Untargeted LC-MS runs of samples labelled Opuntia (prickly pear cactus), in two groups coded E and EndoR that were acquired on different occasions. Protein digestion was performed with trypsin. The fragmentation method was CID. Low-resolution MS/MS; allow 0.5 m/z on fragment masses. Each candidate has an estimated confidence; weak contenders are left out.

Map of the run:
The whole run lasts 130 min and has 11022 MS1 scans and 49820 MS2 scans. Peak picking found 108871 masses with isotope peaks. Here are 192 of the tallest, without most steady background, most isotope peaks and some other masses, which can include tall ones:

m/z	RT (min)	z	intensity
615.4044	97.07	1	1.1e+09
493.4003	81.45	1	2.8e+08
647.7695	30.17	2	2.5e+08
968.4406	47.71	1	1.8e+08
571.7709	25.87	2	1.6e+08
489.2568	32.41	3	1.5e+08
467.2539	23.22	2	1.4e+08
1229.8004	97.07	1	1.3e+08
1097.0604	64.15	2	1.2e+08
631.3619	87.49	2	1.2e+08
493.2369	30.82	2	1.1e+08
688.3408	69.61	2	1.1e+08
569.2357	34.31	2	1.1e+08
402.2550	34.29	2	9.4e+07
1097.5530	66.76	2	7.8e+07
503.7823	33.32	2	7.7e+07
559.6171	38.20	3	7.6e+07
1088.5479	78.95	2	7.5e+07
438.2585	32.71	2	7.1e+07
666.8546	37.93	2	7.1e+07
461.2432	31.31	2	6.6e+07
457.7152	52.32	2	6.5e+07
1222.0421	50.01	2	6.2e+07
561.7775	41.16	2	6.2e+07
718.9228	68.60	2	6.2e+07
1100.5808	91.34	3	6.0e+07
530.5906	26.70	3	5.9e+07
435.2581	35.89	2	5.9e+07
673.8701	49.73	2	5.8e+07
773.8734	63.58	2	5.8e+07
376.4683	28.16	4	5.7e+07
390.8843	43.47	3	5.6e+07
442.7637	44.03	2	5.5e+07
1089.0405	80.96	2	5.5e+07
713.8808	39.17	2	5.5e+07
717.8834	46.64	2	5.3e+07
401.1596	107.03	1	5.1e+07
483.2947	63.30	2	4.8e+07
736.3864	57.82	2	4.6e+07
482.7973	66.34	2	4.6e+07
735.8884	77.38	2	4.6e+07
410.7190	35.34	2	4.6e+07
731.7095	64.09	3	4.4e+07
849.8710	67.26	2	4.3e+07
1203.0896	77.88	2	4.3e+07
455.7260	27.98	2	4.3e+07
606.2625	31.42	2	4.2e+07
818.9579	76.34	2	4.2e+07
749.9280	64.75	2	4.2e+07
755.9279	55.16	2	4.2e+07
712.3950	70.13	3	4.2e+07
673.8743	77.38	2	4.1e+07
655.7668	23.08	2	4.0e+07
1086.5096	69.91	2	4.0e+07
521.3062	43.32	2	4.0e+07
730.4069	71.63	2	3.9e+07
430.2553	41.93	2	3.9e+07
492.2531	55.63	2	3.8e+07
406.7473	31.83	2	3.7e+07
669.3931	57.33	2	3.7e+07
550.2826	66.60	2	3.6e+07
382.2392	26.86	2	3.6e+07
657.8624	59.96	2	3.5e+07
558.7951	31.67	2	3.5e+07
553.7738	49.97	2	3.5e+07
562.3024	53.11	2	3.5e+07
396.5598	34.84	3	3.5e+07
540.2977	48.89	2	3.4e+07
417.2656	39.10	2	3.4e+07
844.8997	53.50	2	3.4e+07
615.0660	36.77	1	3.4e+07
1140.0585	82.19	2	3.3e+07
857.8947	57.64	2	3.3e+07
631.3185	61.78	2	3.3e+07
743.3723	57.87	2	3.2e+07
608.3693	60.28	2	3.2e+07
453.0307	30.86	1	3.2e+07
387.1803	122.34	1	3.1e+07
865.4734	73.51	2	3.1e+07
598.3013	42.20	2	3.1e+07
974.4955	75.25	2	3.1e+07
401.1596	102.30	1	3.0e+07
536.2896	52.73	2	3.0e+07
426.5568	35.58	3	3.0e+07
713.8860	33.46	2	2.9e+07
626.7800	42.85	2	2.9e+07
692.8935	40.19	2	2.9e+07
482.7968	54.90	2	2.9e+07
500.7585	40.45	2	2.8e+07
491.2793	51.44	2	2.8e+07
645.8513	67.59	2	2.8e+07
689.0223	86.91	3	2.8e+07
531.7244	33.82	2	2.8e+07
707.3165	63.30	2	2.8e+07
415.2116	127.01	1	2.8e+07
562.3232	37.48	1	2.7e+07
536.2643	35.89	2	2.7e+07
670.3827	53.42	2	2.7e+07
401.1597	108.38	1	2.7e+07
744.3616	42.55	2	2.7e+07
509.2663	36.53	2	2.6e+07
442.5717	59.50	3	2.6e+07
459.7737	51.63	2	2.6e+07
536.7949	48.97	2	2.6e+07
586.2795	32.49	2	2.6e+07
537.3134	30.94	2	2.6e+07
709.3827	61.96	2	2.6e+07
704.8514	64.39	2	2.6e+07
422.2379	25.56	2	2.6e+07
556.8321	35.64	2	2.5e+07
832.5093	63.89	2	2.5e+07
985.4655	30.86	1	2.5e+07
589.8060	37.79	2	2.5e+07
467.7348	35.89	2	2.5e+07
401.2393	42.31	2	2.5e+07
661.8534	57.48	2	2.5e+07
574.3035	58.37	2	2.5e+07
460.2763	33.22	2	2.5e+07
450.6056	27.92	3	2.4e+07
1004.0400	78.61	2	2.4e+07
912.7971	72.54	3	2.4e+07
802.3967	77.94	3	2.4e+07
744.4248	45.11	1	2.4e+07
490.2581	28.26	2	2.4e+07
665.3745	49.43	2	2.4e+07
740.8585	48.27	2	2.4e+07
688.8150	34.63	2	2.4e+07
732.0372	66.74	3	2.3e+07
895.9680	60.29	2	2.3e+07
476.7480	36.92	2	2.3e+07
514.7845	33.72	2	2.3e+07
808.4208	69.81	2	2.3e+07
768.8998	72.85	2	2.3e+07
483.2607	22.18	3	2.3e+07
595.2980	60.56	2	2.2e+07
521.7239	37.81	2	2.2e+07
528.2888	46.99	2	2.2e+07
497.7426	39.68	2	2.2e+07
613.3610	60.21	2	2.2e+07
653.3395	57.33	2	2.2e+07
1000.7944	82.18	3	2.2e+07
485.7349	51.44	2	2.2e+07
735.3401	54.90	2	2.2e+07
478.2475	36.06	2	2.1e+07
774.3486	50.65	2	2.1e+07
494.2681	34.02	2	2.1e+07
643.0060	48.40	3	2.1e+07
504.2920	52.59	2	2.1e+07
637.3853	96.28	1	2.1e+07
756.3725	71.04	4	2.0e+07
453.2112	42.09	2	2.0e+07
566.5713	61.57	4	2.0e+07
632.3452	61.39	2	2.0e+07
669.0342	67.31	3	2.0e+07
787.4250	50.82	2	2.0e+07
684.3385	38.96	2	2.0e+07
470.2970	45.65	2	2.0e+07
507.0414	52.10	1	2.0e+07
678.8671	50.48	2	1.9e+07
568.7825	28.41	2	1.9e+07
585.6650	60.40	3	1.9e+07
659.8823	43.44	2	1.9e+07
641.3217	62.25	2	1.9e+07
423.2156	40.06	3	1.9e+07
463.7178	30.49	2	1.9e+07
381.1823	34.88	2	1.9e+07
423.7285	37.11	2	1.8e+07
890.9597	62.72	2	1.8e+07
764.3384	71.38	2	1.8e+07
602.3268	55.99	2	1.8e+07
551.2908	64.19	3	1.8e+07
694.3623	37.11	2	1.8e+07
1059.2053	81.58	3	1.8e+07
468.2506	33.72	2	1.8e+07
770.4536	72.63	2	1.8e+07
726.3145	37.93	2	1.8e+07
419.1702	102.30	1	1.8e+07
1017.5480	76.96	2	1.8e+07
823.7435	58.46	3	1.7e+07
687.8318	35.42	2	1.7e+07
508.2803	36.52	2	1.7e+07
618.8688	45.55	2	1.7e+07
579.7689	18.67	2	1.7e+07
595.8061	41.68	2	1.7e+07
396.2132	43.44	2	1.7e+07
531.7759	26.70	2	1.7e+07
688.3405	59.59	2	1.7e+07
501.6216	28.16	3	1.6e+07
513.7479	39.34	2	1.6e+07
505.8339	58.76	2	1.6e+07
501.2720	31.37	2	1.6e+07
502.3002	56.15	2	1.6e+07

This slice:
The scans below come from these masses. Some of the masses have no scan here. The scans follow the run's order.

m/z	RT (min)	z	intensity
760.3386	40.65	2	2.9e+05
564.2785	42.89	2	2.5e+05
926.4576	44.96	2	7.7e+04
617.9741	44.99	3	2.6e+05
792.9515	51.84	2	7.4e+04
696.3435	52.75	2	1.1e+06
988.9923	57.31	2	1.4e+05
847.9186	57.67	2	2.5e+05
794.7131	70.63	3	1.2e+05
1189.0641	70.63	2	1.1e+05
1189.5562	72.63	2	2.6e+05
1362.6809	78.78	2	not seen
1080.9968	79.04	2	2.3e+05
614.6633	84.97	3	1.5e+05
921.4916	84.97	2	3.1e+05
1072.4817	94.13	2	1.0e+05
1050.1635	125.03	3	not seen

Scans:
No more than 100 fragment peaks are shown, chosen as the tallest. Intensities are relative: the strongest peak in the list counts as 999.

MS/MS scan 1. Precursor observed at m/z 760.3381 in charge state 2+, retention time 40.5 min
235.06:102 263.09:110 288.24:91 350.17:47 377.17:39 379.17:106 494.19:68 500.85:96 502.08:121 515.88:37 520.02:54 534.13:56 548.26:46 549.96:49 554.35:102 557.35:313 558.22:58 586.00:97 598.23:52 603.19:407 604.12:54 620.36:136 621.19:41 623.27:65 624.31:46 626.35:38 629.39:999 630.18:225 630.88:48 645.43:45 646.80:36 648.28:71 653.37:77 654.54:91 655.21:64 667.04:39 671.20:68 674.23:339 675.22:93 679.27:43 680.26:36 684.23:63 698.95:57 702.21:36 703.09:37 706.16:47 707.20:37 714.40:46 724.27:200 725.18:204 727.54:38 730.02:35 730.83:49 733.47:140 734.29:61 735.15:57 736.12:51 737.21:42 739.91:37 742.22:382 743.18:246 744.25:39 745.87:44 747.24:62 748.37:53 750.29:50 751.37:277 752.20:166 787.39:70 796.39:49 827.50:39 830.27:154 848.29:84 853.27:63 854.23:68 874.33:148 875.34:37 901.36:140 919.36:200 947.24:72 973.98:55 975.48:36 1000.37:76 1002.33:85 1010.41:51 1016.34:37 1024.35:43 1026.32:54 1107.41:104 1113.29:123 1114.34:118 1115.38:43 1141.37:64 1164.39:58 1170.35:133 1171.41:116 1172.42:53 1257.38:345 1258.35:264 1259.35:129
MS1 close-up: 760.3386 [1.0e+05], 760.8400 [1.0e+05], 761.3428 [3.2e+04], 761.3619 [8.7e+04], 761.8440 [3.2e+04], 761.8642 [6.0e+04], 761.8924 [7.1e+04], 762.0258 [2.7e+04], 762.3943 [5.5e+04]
Plausible peptides: {"YVSGPYETEDGFR": "99%"}
Identified fragments: a2 235.06 | b2 263.09 | b3 350.17 | y3 379.17 | y4 494.19 | y9 2+ 557.35 | y10 2+ 586.00 | y11-H2O 2+ 620.36 | y5 623.27 | y11 2+ 629.39 | b6 667.04 | y6-H2O 706.16 | y6 724.27 | prec-H2O 2+ 751.37 | b7 796.39 | y7 853.27 | y8 1016.34 | b9 1026.32 | y9 1113.29 | b10 1141.37 | y10 1170.35 | y10 13C 1171.41 | y11 1257.38 | y11 13C 1258.35

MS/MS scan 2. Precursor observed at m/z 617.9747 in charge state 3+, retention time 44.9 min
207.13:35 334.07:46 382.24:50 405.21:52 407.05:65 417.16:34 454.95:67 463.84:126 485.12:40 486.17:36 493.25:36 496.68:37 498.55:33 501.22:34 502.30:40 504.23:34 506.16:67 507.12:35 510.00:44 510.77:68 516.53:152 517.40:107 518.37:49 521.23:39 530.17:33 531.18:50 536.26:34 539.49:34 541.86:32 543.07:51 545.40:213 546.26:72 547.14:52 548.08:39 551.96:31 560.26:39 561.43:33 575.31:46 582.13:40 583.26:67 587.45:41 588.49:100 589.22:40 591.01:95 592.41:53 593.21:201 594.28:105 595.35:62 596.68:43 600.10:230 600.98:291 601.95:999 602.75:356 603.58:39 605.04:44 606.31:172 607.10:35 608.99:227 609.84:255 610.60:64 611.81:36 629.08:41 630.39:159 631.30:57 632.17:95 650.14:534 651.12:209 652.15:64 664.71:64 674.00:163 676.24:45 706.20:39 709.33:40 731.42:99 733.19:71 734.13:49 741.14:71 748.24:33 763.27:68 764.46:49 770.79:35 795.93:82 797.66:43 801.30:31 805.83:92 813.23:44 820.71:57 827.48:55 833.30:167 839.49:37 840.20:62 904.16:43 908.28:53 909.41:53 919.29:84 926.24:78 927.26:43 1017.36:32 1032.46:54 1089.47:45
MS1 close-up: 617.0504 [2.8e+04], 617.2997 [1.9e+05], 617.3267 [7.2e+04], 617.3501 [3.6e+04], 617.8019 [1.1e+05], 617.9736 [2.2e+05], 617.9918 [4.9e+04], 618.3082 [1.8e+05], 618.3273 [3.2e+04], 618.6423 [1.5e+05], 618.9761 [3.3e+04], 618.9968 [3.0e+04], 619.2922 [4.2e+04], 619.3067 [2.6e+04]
Plausible peptides: {"KEDVAQAALYLGSDESR": "99%"}
Identified fragments: y8 2+ or b9 2+ 463.84 | y4 506.16 | b10 2+ 545.40 | y5 593.21 | y5 13C 594.28 | b11 2+ 601.95 | b12 2+ 630.39 | y6-H2O 632.17 | y6 650.14 | y6 13C 651.12 | b13 2+ 674.00 | b14 2+ or y14-H2O 2+ 731.42 | y7 763.27 | b15 2+ 795.93 | b10 1089.47

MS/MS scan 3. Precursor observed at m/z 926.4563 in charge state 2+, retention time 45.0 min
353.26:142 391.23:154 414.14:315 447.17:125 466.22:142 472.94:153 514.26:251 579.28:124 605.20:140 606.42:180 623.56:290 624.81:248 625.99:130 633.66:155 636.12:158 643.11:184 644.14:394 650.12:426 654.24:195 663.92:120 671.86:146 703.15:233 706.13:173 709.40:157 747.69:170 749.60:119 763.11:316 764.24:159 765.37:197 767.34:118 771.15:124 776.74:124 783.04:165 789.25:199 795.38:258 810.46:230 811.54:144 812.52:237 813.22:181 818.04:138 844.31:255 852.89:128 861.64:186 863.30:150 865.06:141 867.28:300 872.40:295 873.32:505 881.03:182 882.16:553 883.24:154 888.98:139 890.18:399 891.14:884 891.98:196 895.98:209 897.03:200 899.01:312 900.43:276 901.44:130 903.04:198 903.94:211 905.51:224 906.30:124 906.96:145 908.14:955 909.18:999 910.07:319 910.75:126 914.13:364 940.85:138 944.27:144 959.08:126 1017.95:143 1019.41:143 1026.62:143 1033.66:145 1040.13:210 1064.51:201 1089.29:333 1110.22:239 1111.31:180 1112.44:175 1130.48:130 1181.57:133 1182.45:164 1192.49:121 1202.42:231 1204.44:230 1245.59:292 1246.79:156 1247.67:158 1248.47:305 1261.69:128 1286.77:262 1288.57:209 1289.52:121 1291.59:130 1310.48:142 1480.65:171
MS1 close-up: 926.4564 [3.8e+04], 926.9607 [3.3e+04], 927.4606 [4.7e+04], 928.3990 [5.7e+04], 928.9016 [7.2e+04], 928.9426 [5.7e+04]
Same neutral mass as scan 2, in a different charge state and at about the same time. Shared peaks include that scan's b10, y6 and y7.
Plausible peptides: {"KEDVAQAALYLGSDESR": "90%"}
Identified fragments: a6 643.11 | y6 650.12 | b6-NH3 654.24 | y7 763.11 | y7 13C 764.24 | b8 813.22 | b10 1089.29 | y10 1110.22 | y10 13C 1111.31 | y11 1181.57 | b11 1202.42

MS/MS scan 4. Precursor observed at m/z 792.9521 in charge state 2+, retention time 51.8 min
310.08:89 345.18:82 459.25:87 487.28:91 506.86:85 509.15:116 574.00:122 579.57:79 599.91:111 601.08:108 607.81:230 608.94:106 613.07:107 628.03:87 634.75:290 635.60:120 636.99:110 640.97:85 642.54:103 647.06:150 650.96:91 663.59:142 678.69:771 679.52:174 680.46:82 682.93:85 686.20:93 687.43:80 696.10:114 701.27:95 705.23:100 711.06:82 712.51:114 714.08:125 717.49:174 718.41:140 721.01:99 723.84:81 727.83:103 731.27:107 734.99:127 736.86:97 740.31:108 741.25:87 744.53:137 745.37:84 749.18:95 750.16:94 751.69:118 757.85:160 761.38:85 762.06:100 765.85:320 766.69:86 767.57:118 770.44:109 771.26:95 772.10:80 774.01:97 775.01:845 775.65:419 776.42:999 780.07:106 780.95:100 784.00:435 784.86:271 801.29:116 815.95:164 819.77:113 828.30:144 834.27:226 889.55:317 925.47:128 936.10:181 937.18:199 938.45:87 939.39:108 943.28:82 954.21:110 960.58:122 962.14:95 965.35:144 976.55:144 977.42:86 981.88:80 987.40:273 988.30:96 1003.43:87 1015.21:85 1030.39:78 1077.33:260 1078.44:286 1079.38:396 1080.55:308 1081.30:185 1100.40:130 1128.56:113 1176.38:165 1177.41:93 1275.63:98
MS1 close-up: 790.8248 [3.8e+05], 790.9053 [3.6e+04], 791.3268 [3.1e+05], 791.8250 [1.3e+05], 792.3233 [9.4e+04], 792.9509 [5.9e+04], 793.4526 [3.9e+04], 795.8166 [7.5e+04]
Plausible peptides: {"LPVVVTSNETSLVAR": "99%"}
Identified fragments: b3 310.08 | y3 345.18 | y11-H2O 2+ 579.57 | b7 696.10 | y7 775.01 | prec-H2O 2+ 784.00 | y8 889.55 | b9 939.39 | y10 1077.33 | y11 1176.38 | y11 13C 1177.41 | y12 1275.63

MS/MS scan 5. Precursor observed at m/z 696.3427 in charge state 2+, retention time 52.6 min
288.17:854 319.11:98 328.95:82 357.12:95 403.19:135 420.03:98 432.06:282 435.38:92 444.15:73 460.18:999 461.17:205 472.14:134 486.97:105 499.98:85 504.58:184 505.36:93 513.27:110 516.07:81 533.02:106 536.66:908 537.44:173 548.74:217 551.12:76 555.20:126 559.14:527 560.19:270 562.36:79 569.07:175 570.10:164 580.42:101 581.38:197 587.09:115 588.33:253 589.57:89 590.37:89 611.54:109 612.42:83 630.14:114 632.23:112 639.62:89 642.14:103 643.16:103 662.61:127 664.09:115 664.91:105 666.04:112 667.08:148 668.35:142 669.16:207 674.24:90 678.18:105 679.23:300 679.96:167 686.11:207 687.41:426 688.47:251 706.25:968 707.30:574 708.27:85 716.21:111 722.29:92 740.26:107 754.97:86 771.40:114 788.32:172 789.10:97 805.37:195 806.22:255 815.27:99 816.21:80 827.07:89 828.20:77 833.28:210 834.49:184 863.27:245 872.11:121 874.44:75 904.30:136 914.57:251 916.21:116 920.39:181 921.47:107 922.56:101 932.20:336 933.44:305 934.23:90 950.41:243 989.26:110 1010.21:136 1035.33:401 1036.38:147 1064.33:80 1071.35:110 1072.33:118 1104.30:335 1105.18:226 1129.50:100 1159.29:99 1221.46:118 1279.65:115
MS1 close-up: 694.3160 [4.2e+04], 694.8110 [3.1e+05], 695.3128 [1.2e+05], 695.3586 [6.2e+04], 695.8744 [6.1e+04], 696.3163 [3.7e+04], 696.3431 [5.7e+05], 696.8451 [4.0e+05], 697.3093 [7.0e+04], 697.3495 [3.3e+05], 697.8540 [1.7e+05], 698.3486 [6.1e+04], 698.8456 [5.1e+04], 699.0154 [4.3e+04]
Plausible peptides: {"IGGEDDVFVGDIR": "99%"}
Identified fragments: y2 288.17 | b4 357.12 | y3 or y7 2+ 403.19 | a5 444.15 | y4 460.18 | y4 13C 461.17 | b5 472.14 | y5 559.14 | b6-H2O 569.07 | b6 587.09 | y12 2+ 639.62 | b7 686.11 | prec-H2O 2+ 687.41 | y6 706.25 | y6 13C 707.30 | y7 805.37 | b8 833.28 | y8 920.39 | y8 13C 921.47 | b9 932.20 | b10 989.26 | y9 1035.33 | y9 13C 1036.38 | b11 1104.30 | b11 13C 1105.18 | y11 1221.46

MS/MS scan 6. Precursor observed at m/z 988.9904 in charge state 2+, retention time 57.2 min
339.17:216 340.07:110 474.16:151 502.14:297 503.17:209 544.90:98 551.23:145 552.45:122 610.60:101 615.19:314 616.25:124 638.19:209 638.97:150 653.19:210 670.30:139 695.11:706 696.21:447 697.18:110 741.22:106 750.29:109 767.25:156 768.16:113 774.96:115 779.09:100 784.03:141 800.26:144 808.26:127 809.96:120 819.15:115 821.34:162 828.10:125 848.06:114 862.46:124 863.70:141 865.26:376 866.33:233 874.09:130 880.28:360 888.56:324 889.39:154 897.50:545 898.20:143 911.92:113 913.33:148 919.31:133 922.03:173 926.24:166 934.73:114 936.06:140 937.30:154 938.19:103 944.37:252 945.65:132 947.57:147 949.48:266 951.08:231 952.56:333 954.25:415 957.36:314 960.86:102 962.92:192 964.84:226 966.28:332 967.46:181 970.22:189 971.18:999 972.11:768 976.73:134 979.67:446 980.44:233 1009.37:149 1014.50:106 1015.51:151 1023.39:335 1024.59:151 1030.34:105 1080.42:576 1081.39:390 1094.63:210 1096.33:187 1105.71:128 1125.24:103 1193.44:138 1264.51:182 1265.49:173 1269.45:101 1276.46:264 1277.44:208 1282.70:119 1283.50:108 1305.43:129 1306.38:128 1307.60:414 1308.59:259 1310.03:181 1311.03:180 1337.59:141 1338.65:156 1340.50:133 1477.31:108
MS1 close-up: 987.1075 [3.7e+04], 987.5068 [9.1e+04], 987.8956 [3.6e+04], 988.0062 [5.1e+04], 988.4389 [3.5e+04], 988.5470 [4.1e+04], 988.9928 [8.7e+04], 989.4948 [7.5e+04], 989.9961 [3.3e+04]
Plausible peptides: {"GVNASQLNLGGTGIGSFNDR": "99%"}
Identified fragments: y4 551.23 | y5 638.19 | b7-NH3 653.19 | b7 670.30 | y6 695.11 | b8-NH3 767.25 | y15 2+ 774.96 | y7 808.26 | y8 865.26 | y8 13C 866.33 | b9-NH3 880.28 | b9 897.50 | b10-NH3 937.30 | b10-NH3 13C 938.19 | b10 954.25 | y9 966.28 | y9 13C 967.46 | prec-H2O 2+ 979.67 | y10 1023.39 | y10 13C 1024.59 | y11 1080.42 | y11 13C 1081.39 | y12 1193.44 | b14-H2O 1264.51 | b14 1282.70 | b14 13C 1283.50 | y13 1307.60 | y13 13C 1308.59

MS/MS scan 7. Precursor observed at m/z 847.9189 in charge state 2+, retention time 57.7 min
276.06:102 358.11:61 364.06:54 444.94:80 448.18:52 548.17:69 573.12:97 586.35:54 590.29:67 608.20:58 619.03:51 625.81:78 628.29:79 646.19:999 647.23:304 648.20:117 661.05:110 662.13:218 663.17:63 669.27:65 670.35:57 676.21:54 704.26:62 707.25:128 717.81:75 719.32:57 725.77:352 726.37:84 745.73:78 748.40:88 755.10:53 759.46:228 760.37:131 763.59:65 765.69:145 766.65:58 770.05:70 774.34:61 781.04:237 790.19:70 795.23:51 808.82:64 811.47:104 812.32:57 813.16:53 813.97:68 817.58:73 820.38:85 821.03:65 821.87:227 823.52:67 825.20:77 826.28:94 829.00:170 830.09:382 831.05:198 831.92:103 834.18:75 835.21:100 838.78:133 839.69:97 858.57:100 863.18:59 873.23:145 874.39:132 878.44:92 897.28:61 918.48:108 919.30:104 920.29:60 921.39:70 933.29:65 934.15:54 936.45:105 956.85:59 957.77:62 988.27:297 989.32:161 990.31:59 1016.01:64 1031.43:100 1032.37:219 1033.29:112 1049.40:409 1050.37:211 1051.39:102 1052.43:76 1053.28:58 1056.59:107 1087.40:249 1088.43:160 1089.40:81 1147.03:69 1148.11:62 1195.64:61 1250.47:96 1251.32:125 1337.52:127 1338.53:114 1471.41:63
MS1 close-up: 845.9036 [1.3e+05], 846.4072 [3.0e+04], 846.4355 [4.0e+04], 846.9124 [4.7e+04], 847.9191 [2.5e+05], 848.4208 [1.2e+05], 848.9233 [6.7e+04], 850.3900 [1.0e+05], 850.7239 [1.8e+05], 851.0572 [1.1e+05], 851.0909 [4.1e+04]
Plausible peptides: {"MIISYVDNLPTGDEK": "99%"}
Identified fragments: y2 276.06 | b3 358.11 | y4 448.18 | b5-H2O 590.29 | b5 608.20 | y11 2+ 625.81 | y6 646.19 | y6 13C 647.23 | y12 2+ 669.27 | b6 707.25 | y13 2+ 725.77 | prec-H2O 2+ 838.78 | y8 873.23 | b8 936.45 | y9 988.27 | y9 13C 989.32 | b9-H2O 1031.43 | b9-NH3 1032.37 | b9-NH3 13C 1033.29 | b9 1049.40 | b9 13C 1050.37 | y10 1087.40 | y10 13C 1088.43 | y11 1250.47 | y12 1337.52 | y12 13C 1338.53

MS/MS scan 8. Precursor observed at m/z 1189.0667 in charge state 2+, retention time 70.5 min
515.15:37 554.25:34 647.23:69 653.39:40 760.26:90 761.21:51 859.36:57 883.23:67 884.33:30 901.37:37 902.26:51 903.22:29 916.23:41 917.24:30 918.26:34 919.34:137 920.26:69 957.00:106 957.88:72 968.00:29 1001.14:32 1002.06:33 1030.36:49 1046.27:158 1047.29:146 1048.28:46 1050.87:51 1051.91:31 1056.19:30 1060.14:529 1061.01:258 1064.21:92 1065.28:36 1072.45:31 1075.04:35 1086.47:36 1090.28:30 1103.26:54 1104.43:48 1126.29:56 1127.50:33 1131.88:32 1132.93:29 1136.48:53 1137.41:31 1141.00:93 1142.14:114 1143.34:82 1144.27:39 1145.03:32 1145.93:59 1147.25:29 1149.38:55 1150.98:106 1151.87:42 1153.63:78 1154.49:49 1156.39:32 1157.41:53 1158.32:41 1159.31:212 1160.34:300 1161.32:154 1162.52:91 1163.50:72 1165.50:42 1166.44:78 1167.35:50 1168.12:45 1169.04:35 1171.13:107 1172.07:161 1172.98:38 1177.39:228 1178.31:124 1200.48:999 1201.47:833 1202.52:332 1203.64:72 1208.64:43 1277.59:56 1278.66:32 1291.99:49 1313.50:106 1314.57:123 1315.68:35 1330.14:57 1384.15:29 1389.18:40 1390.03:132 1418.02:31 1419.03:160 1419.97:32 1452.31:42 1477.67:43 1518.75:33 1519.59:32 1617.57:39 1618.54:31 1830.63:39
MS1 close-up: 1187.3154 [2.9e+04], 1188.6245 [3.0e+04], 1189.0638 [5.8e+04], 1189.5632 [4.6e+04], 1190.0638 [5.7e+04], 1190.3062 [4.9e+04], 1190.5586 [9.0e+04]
Plausible peptides: {"EEPNTSDQYLPPFVIVDDNGK": "90%"}
Identified fragments: y6 647.23 | y7 760.26 | y7 13C 761.21 | y8 859.36 | b8-H2O 883.23 | b8 901.37 | b9-H2O 1046.27 | y19 2+ 1060.14 | b9 1064.21 | b9 13C 1065.28 | y10-NH3 1086.47 | b10-H2O 1159.31 | b10-NH3 1160.34 | b10-NH3 13C 1161.32 | b10 1177.39 | b10 13C 1178.31 | y11 1200.48 | y11 13C 1201.47 | y12 1313.50 | b14 1617.57 | b14 13C 1618.54

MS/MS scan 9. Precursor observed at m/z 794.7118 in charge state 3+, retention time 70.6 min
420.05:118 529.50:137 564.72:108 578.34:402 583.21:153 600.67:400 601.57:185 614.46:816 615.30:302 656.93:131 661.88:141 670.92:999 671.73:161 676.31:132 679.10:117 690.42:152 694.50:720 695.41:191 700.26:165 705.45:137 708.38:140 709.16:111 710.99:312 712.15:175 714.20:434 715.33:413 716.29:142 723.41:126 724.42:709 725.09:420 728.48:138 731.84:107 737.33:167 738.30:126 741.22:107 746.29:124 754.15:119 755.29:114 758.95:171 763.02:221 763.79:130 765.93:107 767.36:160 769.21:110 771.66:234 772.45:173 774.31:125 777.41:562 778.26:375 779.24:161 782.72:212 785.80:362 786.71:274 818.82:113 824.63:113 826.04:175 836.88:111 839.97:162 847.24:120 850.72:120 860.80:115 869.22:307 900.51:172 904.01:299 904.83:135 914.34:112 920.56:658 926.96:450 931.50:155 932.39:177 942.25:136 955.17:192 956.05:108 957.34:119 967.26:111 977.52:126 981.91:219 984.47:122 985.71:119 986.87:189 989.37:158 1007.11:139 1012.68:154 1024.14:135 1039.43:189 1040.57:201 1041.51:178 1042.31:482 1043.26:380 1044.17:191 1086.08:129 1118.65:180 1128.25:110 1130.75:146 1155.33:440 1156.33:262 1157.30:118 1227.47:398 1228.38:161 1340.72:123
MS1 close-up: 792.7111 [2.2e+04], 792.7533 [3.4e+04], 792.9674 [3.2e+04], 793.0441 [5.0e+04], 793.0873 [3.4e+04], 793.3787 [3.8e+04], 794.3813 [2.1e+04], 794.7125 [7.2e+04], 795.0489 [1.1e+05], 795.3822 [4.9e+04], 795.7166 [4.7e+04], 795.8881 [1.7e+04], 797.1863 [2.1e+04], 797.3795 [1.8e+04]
Plausible peptides: {"GLLEYAWSHAVISDEQYDSAK": "99%"}
Identified fragments: y4 420.05 | b10 2+ 564.72 | y10 2+ 578.34 | y5 583.21 | b11 2+ 614.46 | b12 2+ 670.92 | y6 710.99 | y6 13C 712.15 | b13 2+ 714.20 | y13 2+ 731.84 | b16 2+ 900.51 | y16 2+ 904.01 | b8 920.56 | y8 955.17 | y8 13C 956.05 | b17 2+ 981.91 | b18 2+ or b9-H2O 1039.43 | y9 1042.31 | y9 13C 1043.26 | b20 2+ 1118.65 | y10 1155.33 | y10 13C 1156.33 | b11 1227.47 | b11 13C 1228.38 | b12 1340.72

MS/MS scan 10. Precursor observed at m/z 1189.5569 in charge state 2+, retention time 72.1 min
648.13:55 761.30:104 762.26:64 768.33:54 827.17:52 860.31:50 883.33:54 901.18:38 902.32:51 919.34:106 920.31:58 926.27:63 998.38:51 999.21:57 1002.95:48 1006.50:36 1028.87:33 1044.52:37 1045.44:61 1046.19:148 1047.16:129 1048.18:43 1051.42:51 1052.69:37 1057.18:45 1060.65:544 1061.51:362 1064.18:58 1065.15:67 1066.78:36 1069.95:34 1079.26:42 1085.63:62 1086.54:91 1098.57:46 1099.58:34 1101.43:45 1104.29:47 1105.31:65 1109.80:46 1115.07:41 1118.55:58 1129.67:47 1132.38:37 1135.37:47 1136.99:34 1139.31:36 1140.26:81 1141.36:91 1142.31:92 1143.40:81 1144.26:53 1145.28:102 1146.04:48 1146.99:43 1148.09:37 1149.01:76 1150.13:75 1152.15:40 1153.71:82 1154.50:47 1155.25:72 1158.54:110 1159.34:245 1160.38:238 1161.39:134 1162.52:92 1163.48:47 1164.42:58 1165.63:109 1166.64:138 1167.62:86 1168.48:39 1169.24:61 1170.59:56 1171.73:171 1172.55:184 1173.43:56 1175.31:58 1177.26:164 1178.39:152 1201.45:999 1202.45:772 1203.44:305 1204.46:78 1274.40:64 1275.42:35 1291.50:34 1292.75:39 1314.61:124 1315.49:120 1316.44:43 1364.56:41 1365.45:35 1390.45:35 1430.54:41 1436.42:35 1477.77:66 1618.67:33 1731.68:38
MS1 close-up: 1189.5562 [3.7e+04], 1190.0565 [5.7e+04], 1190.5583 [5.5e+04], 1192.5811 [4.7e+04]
Compared with scan 8, this peptide measures about 0.98 Da heavier. Shared peaks include scan 8's b8, b9 and b10.
Plausible peptides: {"EEPNTSDQYLPPFVIVDDN[+0.9840]GK": "65%"}
Identified fragments: y6 648.13 | y7 761.30 | y7 13C 762.26 | y8 860.31 | b8-H2O 883.33 | b8 901.18 | b9-H2O 1046.19 | y19 2+ 1060.65 | b9 1064.18 | y10-H2O 1086.54 | b10-H2O 1159.34 | b10 1177.26 | b10 13C 1178.39 | y11 1201.45 | y11 13C 1202.45 | b11 1274.40 | b11 13C 1275.42 | y12 1314.61 | y12 13C 1315.49 | y13 1477.77

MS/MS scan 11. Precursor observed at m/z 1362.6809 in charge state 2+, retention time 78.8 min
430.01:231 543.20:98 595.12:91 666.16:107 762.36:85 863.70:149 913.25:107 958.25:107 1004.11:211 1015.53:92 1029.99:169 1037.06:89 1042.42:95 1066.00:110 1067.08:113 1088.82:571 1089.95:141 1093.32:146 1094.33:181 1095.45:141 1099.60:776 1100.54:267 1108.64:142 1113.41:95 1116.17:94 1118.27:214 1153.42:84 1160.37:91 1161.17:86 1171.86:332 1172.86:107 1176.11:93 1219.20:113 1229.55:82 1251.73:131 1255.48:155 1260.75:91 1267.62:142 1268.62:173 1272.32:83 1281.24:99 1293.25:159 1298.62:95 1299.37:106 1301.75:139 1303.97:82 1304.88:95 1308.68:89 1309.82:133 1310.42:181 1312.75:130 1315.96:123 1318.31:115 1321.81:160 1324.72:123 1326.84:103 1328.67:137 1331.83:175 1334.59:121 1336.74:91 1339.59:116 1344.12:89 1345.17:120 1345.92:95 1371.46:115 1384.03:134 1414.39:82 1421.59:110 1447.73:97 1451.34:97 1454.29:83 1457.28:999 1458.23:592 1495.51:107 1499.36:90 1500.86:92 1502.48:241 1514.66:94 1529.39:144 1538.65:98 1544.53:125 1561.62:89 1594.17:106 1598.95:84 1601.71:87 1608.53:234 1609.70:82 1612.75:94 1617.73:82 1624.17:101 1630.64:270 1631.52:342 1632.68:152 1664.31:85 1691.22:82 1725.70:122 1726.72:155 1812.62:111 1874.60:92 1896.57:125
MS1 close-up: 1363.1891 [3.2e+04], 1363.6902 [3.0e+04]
Plausible peptides: {"[-17.0265]-QVGDLVAYAGHPLGSYAEEQILPADK": "90%"}
Identified fragments: y4 430.01 | y5 543.20 | b6 595.12 | b7 666.16 | y8 913.25 | y19 2+ 1029.99 | y9 1042.42 | b11 1094.33 | b11 13C 1095.45 | y10 1113.41 | y22 2+ 1171.86 | y15 1630.64

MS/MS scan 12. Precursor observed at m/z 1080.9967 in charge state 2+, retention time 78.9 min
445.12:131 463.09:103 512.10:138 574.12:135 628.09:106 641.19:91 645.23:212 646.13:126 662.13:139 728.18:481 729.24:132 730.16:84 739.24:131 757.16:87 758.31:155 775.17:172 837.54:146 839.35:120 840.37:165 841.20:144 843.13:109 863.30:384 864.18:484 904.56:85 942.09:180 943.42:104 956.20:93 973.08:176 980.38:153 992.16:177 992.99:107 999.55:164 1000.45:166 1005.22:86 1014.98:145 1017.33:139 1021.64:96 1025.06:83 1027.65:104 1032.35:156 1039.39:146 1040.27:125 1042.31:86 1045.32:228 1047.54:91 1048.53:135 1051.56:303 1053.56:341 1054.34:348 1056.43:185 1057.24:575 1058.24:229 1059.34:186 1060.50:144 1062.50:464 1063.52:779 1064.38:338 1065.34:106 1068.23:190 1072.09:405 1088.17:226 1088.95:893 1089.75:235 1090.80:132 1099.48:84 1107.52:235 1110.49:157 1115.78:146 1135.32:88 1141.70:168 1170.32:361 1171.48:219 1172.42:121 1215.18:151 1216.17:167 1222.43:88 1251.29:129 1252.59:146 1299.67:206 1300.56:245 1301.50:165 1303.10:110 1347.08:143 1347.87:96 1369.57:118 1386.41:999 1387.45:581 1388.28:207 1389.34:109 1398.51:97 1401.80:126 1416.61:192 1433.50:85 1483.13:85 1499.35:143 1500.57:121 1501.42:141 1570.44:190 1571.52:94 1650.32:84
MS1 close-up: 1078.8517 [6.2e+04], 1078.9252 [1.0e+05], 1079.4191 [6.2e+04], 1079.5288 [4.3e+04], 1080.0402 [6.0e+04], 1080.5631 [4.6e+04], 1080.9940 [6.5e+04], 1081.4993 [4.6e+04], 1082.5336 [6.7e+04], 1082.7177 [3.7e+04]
Plausible peptides: {"QAFDEAISELDTLSEDSYK": "99%"}
Identified fragments: y4 512.10 | b5-NH3 574.12 | y5 641.19 | b6 662.13 | y6 728.18 | y6 13C 729.24 | b7-H2O 757.16 | b7 775.17 | y7 841.20 | y9 1057.24 | y9 13C 1058.24 | prec-H2O 2+ 1072.09 | y10 1170.32 | y10 13C 1171.48 | y12 1386.41 | y12 13C 1387.45 | b13 1433.50 | y14 1570.44 | y14 13C 1571.52

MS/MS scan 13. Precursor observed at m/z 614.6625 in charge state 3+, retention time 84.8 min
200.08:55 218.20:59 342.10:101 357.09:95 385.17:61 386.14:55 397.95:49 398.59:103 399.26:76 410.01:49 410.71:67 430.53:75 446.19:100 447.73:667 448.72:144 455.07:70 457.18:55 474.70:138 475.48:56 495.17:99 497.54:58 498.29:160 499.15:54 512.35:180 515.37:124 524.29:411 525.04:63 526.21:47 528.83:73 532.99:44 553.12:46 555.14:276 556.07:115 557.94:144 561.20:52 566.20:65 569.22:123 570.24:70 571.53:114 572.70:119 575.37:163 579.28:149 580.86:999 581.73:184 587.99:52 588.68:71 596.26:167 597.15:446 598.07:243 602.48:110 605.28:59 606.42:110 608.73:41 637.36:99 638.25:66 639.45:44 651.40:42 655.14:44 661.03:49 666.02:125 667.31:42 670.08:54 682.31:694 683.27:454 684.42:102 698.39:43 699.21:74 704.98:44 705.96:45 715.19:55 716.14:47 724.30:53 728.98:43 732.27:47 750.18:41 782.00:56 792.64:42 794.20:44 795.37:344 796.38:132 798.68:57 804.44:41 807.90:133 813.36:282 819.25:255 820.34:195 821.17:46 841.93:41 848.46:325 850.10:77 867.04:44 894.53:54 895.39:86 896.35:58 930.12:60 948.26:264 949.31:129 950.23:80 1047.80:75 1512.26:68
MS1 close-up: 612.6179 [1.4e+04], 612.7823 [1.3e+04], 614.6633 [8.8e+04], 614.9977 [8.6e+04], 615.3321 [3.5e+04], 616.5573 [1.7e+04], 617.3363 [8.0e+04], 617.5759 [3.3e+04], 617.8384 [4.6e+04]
Plausible peptides: {"VGEVIAILVEDEEDIAK": "99%"}
Identified fragments: y2-H2O 200.08 | y2 218.20 | a4 357.09 | b4 385.17 | b8 2+ 398.59 | y4 446.19 | b9 2+ 447.73 | y8 2+ 474.70 | b5 498.29 | b5 13C 499.15 | b10 2+ 512.35 | y9-H2O 2+ 515.37 | y9 2+ 524.29 | b6 569.22 | y5 575.37 | y10 2+ 580.86 | y11 2+ 637.36 | b7 682.31 | b8 795.37 | b8 13C 796.38 | b15 2+ 813.36 | y7 819.25 | b16 2+ 848.46 | b9 894.53 | y8 948.26 | y8 13C 949.31

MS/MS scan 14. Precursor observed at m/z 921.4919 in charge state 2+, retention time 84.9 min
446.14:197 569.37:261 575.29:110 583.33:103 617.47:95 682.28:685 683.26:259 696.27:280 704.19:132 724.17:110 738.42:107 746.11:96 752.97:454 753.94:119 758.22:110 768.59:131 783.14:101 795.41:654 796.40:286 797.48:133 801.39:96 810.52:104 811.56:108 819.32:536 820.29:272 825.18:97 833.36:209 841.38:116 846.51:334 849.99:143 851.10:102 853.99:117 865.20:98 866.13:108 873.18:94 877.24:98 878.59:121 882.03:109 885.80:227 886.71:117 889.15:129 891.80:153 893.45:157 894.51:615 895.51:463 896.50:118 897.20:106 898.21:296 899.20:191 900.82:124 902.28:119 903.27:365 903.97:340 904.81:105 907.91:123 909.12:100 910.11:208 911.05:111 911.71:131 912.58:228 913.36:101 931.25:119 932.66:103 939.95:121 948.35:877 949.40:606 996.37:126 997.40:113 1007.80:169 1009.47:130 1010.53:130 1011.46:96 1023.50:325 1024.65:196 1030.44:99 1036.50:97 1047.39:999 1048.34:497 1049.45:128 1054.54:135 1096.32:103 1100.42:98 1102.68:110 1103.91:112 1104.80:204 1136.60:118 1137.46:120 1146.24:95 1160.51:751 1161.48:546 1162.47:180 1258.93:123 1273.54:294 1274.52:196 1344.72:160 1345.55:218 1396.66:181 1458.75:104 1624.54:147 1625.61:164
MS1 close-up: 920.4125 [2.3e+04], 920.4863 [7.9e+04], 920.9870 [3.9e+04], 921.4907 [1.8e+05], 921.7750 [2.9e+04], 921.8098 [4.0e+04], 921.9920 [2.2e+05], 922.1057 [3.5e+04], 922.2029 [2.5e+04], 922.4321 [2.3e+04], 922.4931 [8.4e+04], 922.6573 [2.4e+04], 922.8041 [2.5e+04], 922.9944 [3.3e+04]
The same neutral mass as scan 13, at another charge and at about the same time. Recurring here: that scan's b6, b7, b8, b9, y4, y5, y7 and y8.
Plausible peptides: {"VGEVIAILVEDEEDIAK": "99%"}
Identified fragments: y4 446.14 | b6 569.37 | y5 575.29 | b7 682.28 | b7 13C 683.26 | y6 704.19 | b8 795.41 | b8 13C 796.40 | y7 819.32 | y7 13C 820.29 | b9 894.51 | prec-H2O 2+ 912.58 | y8 948.35 | y8 13C 949.40 | b10 1023.50 | b10 13C 1024.65 | y9 1047.39 | y9 13C 1048.34 | y10 1160.51 | y10 13C 1161.48 | y11 1273.54 | y11 13C 1274.52 | y12 1344.72 | b13 1396.66

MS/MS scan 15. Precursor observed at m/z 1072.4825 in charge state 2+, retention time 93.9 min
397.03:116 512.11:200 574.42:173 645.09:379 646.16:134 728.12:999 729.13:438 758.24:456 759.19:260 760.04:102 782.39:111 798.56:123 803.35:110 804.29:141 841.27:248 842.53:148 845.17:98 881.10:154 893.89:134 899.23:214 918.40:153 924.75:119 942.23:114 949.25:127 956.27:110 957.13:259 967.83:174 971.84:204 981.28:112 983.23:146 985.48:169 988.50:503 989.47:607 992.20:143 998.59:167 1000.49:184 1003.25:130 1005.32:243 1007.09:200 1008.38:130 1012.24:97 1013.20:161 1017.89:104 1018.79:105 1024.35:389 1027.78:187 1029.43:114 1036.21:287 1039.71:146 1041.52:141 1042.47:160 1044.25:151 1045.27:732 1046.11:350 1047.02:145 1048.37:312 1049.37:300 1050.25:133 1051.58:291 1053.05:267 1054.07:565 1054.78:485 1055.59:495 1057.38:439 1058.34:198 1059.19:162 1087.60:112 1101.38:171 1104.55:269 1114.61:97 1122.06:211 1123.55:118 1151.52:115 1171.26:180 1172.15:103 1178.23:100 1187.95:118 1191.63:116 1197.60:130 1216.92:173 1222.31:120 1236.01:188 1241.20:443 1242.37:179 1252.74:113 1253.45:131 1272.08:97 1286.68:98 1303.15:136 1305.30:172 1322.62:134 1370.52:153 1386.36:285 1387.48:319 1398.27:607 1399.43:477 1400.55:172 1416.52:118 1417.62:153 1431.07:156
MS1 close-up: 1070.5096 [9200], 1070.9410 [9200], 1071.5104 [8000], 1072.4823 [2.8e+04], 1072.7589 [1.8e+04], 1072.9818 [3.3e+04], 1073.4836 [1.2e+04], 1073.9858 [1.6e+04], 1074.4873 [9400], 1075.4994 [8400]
Compared with scan 12, this peptide measures about 17.03 Da lighter. The peaks in common include scan 12's y4, y6, y7, y9 and y12. Shifted by that mass: that scan's b6 to 645.09, b7 to 758.24, b13 to 1416.52.
Plausible peptides: {"[-17.0265]-QAFDEAISELDTLSEDSYK": "99%"}
Identified fragments: y3 397.03 | y4 512.11 | b6 645.09 | b6 13C 646.16 | y6 728.12 | y6 13C 729.13 | b7 758.24 | b7 13C 759.19 | y7 841.27 | b8 845.17 | y8 942.23 | b9-H2O 956.27 | y17 2+ 981.28 | y9 1057.38 | y9 13C 1058.34 | y12 1386.36 | b13 1416.52

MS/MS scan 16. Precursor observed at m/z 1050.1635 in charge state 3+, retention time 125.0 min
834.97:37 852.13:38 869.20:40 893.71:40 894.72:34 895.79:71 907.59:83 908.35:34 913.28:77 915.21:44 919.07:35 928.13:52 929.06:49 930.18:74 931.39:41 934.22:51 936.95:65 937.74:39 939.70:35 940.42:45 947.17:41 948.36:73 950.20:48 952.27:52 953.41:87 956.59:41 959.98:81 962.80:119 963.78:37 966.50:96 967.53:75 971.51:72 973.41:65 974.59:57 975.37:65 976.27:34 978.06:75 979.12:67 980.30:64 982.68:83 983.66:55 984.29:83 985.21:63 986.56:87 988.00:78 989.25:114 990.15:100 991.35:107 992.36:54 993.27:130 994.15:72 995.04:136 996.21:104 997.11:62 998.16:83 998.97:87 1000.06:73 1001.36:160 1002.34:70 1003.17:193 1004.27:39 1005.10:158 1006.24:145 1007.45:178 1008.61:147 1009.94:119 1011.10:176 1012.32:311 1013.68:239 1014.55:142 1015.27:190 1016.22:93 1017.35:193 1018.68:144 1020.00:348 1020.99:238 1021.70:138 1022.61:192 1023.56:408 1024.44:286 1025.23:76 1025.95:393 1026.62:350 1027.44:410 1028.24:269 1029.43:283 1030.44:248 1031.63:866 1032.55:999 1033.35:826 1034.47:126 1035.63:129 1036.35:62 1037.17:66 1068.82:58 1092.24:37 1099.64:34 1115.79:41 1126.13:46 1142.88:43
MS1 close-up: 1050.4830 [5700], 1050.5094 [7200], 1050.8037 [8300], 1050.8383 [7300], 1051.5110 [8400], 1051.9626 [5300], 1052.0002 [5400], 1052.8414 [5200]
Plausible peptides: unidentified

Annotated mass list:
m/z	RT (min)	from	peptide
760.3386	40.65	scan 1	YVSGPYETEDGFR
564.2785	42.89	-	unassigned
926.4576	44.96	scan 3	KEDVAQAALYLGSDESR
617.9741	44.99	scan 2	KEDVAQAALYLGSDESR
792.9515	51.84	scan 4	LPVVVTSNETSLVAR
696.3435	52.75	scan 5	IGGEDDVFVGDIR
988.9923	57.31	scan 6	GVNASQLNLGGTGIGSFNDR
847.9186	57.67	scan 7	MIISYVDNLPTGDEK
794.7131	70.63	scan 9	GLLEYAWSHAVISDEQYDSAK
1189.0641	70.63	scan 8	EEPNTSDQYLPPFVIVDDNGK
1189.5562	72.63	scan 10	EEPNTSDQYLPPFVIVDDN[+0.9840]GK (uncertain)
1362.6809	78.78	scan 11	[-17.0265]-QVGDLVAYAGHPLGSYAEEQILPADK
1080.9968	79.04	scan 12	QAFDEAISELDTLSEDSYK
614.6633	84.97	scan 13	VGEVIAILVEDEEDIAK
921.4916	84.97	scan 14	VGEVIAILVEDEEDIAK
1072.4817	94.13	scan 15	[-17.0265]-QAFDEAISELDTLSEDSYK
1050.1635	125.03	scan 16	unassigned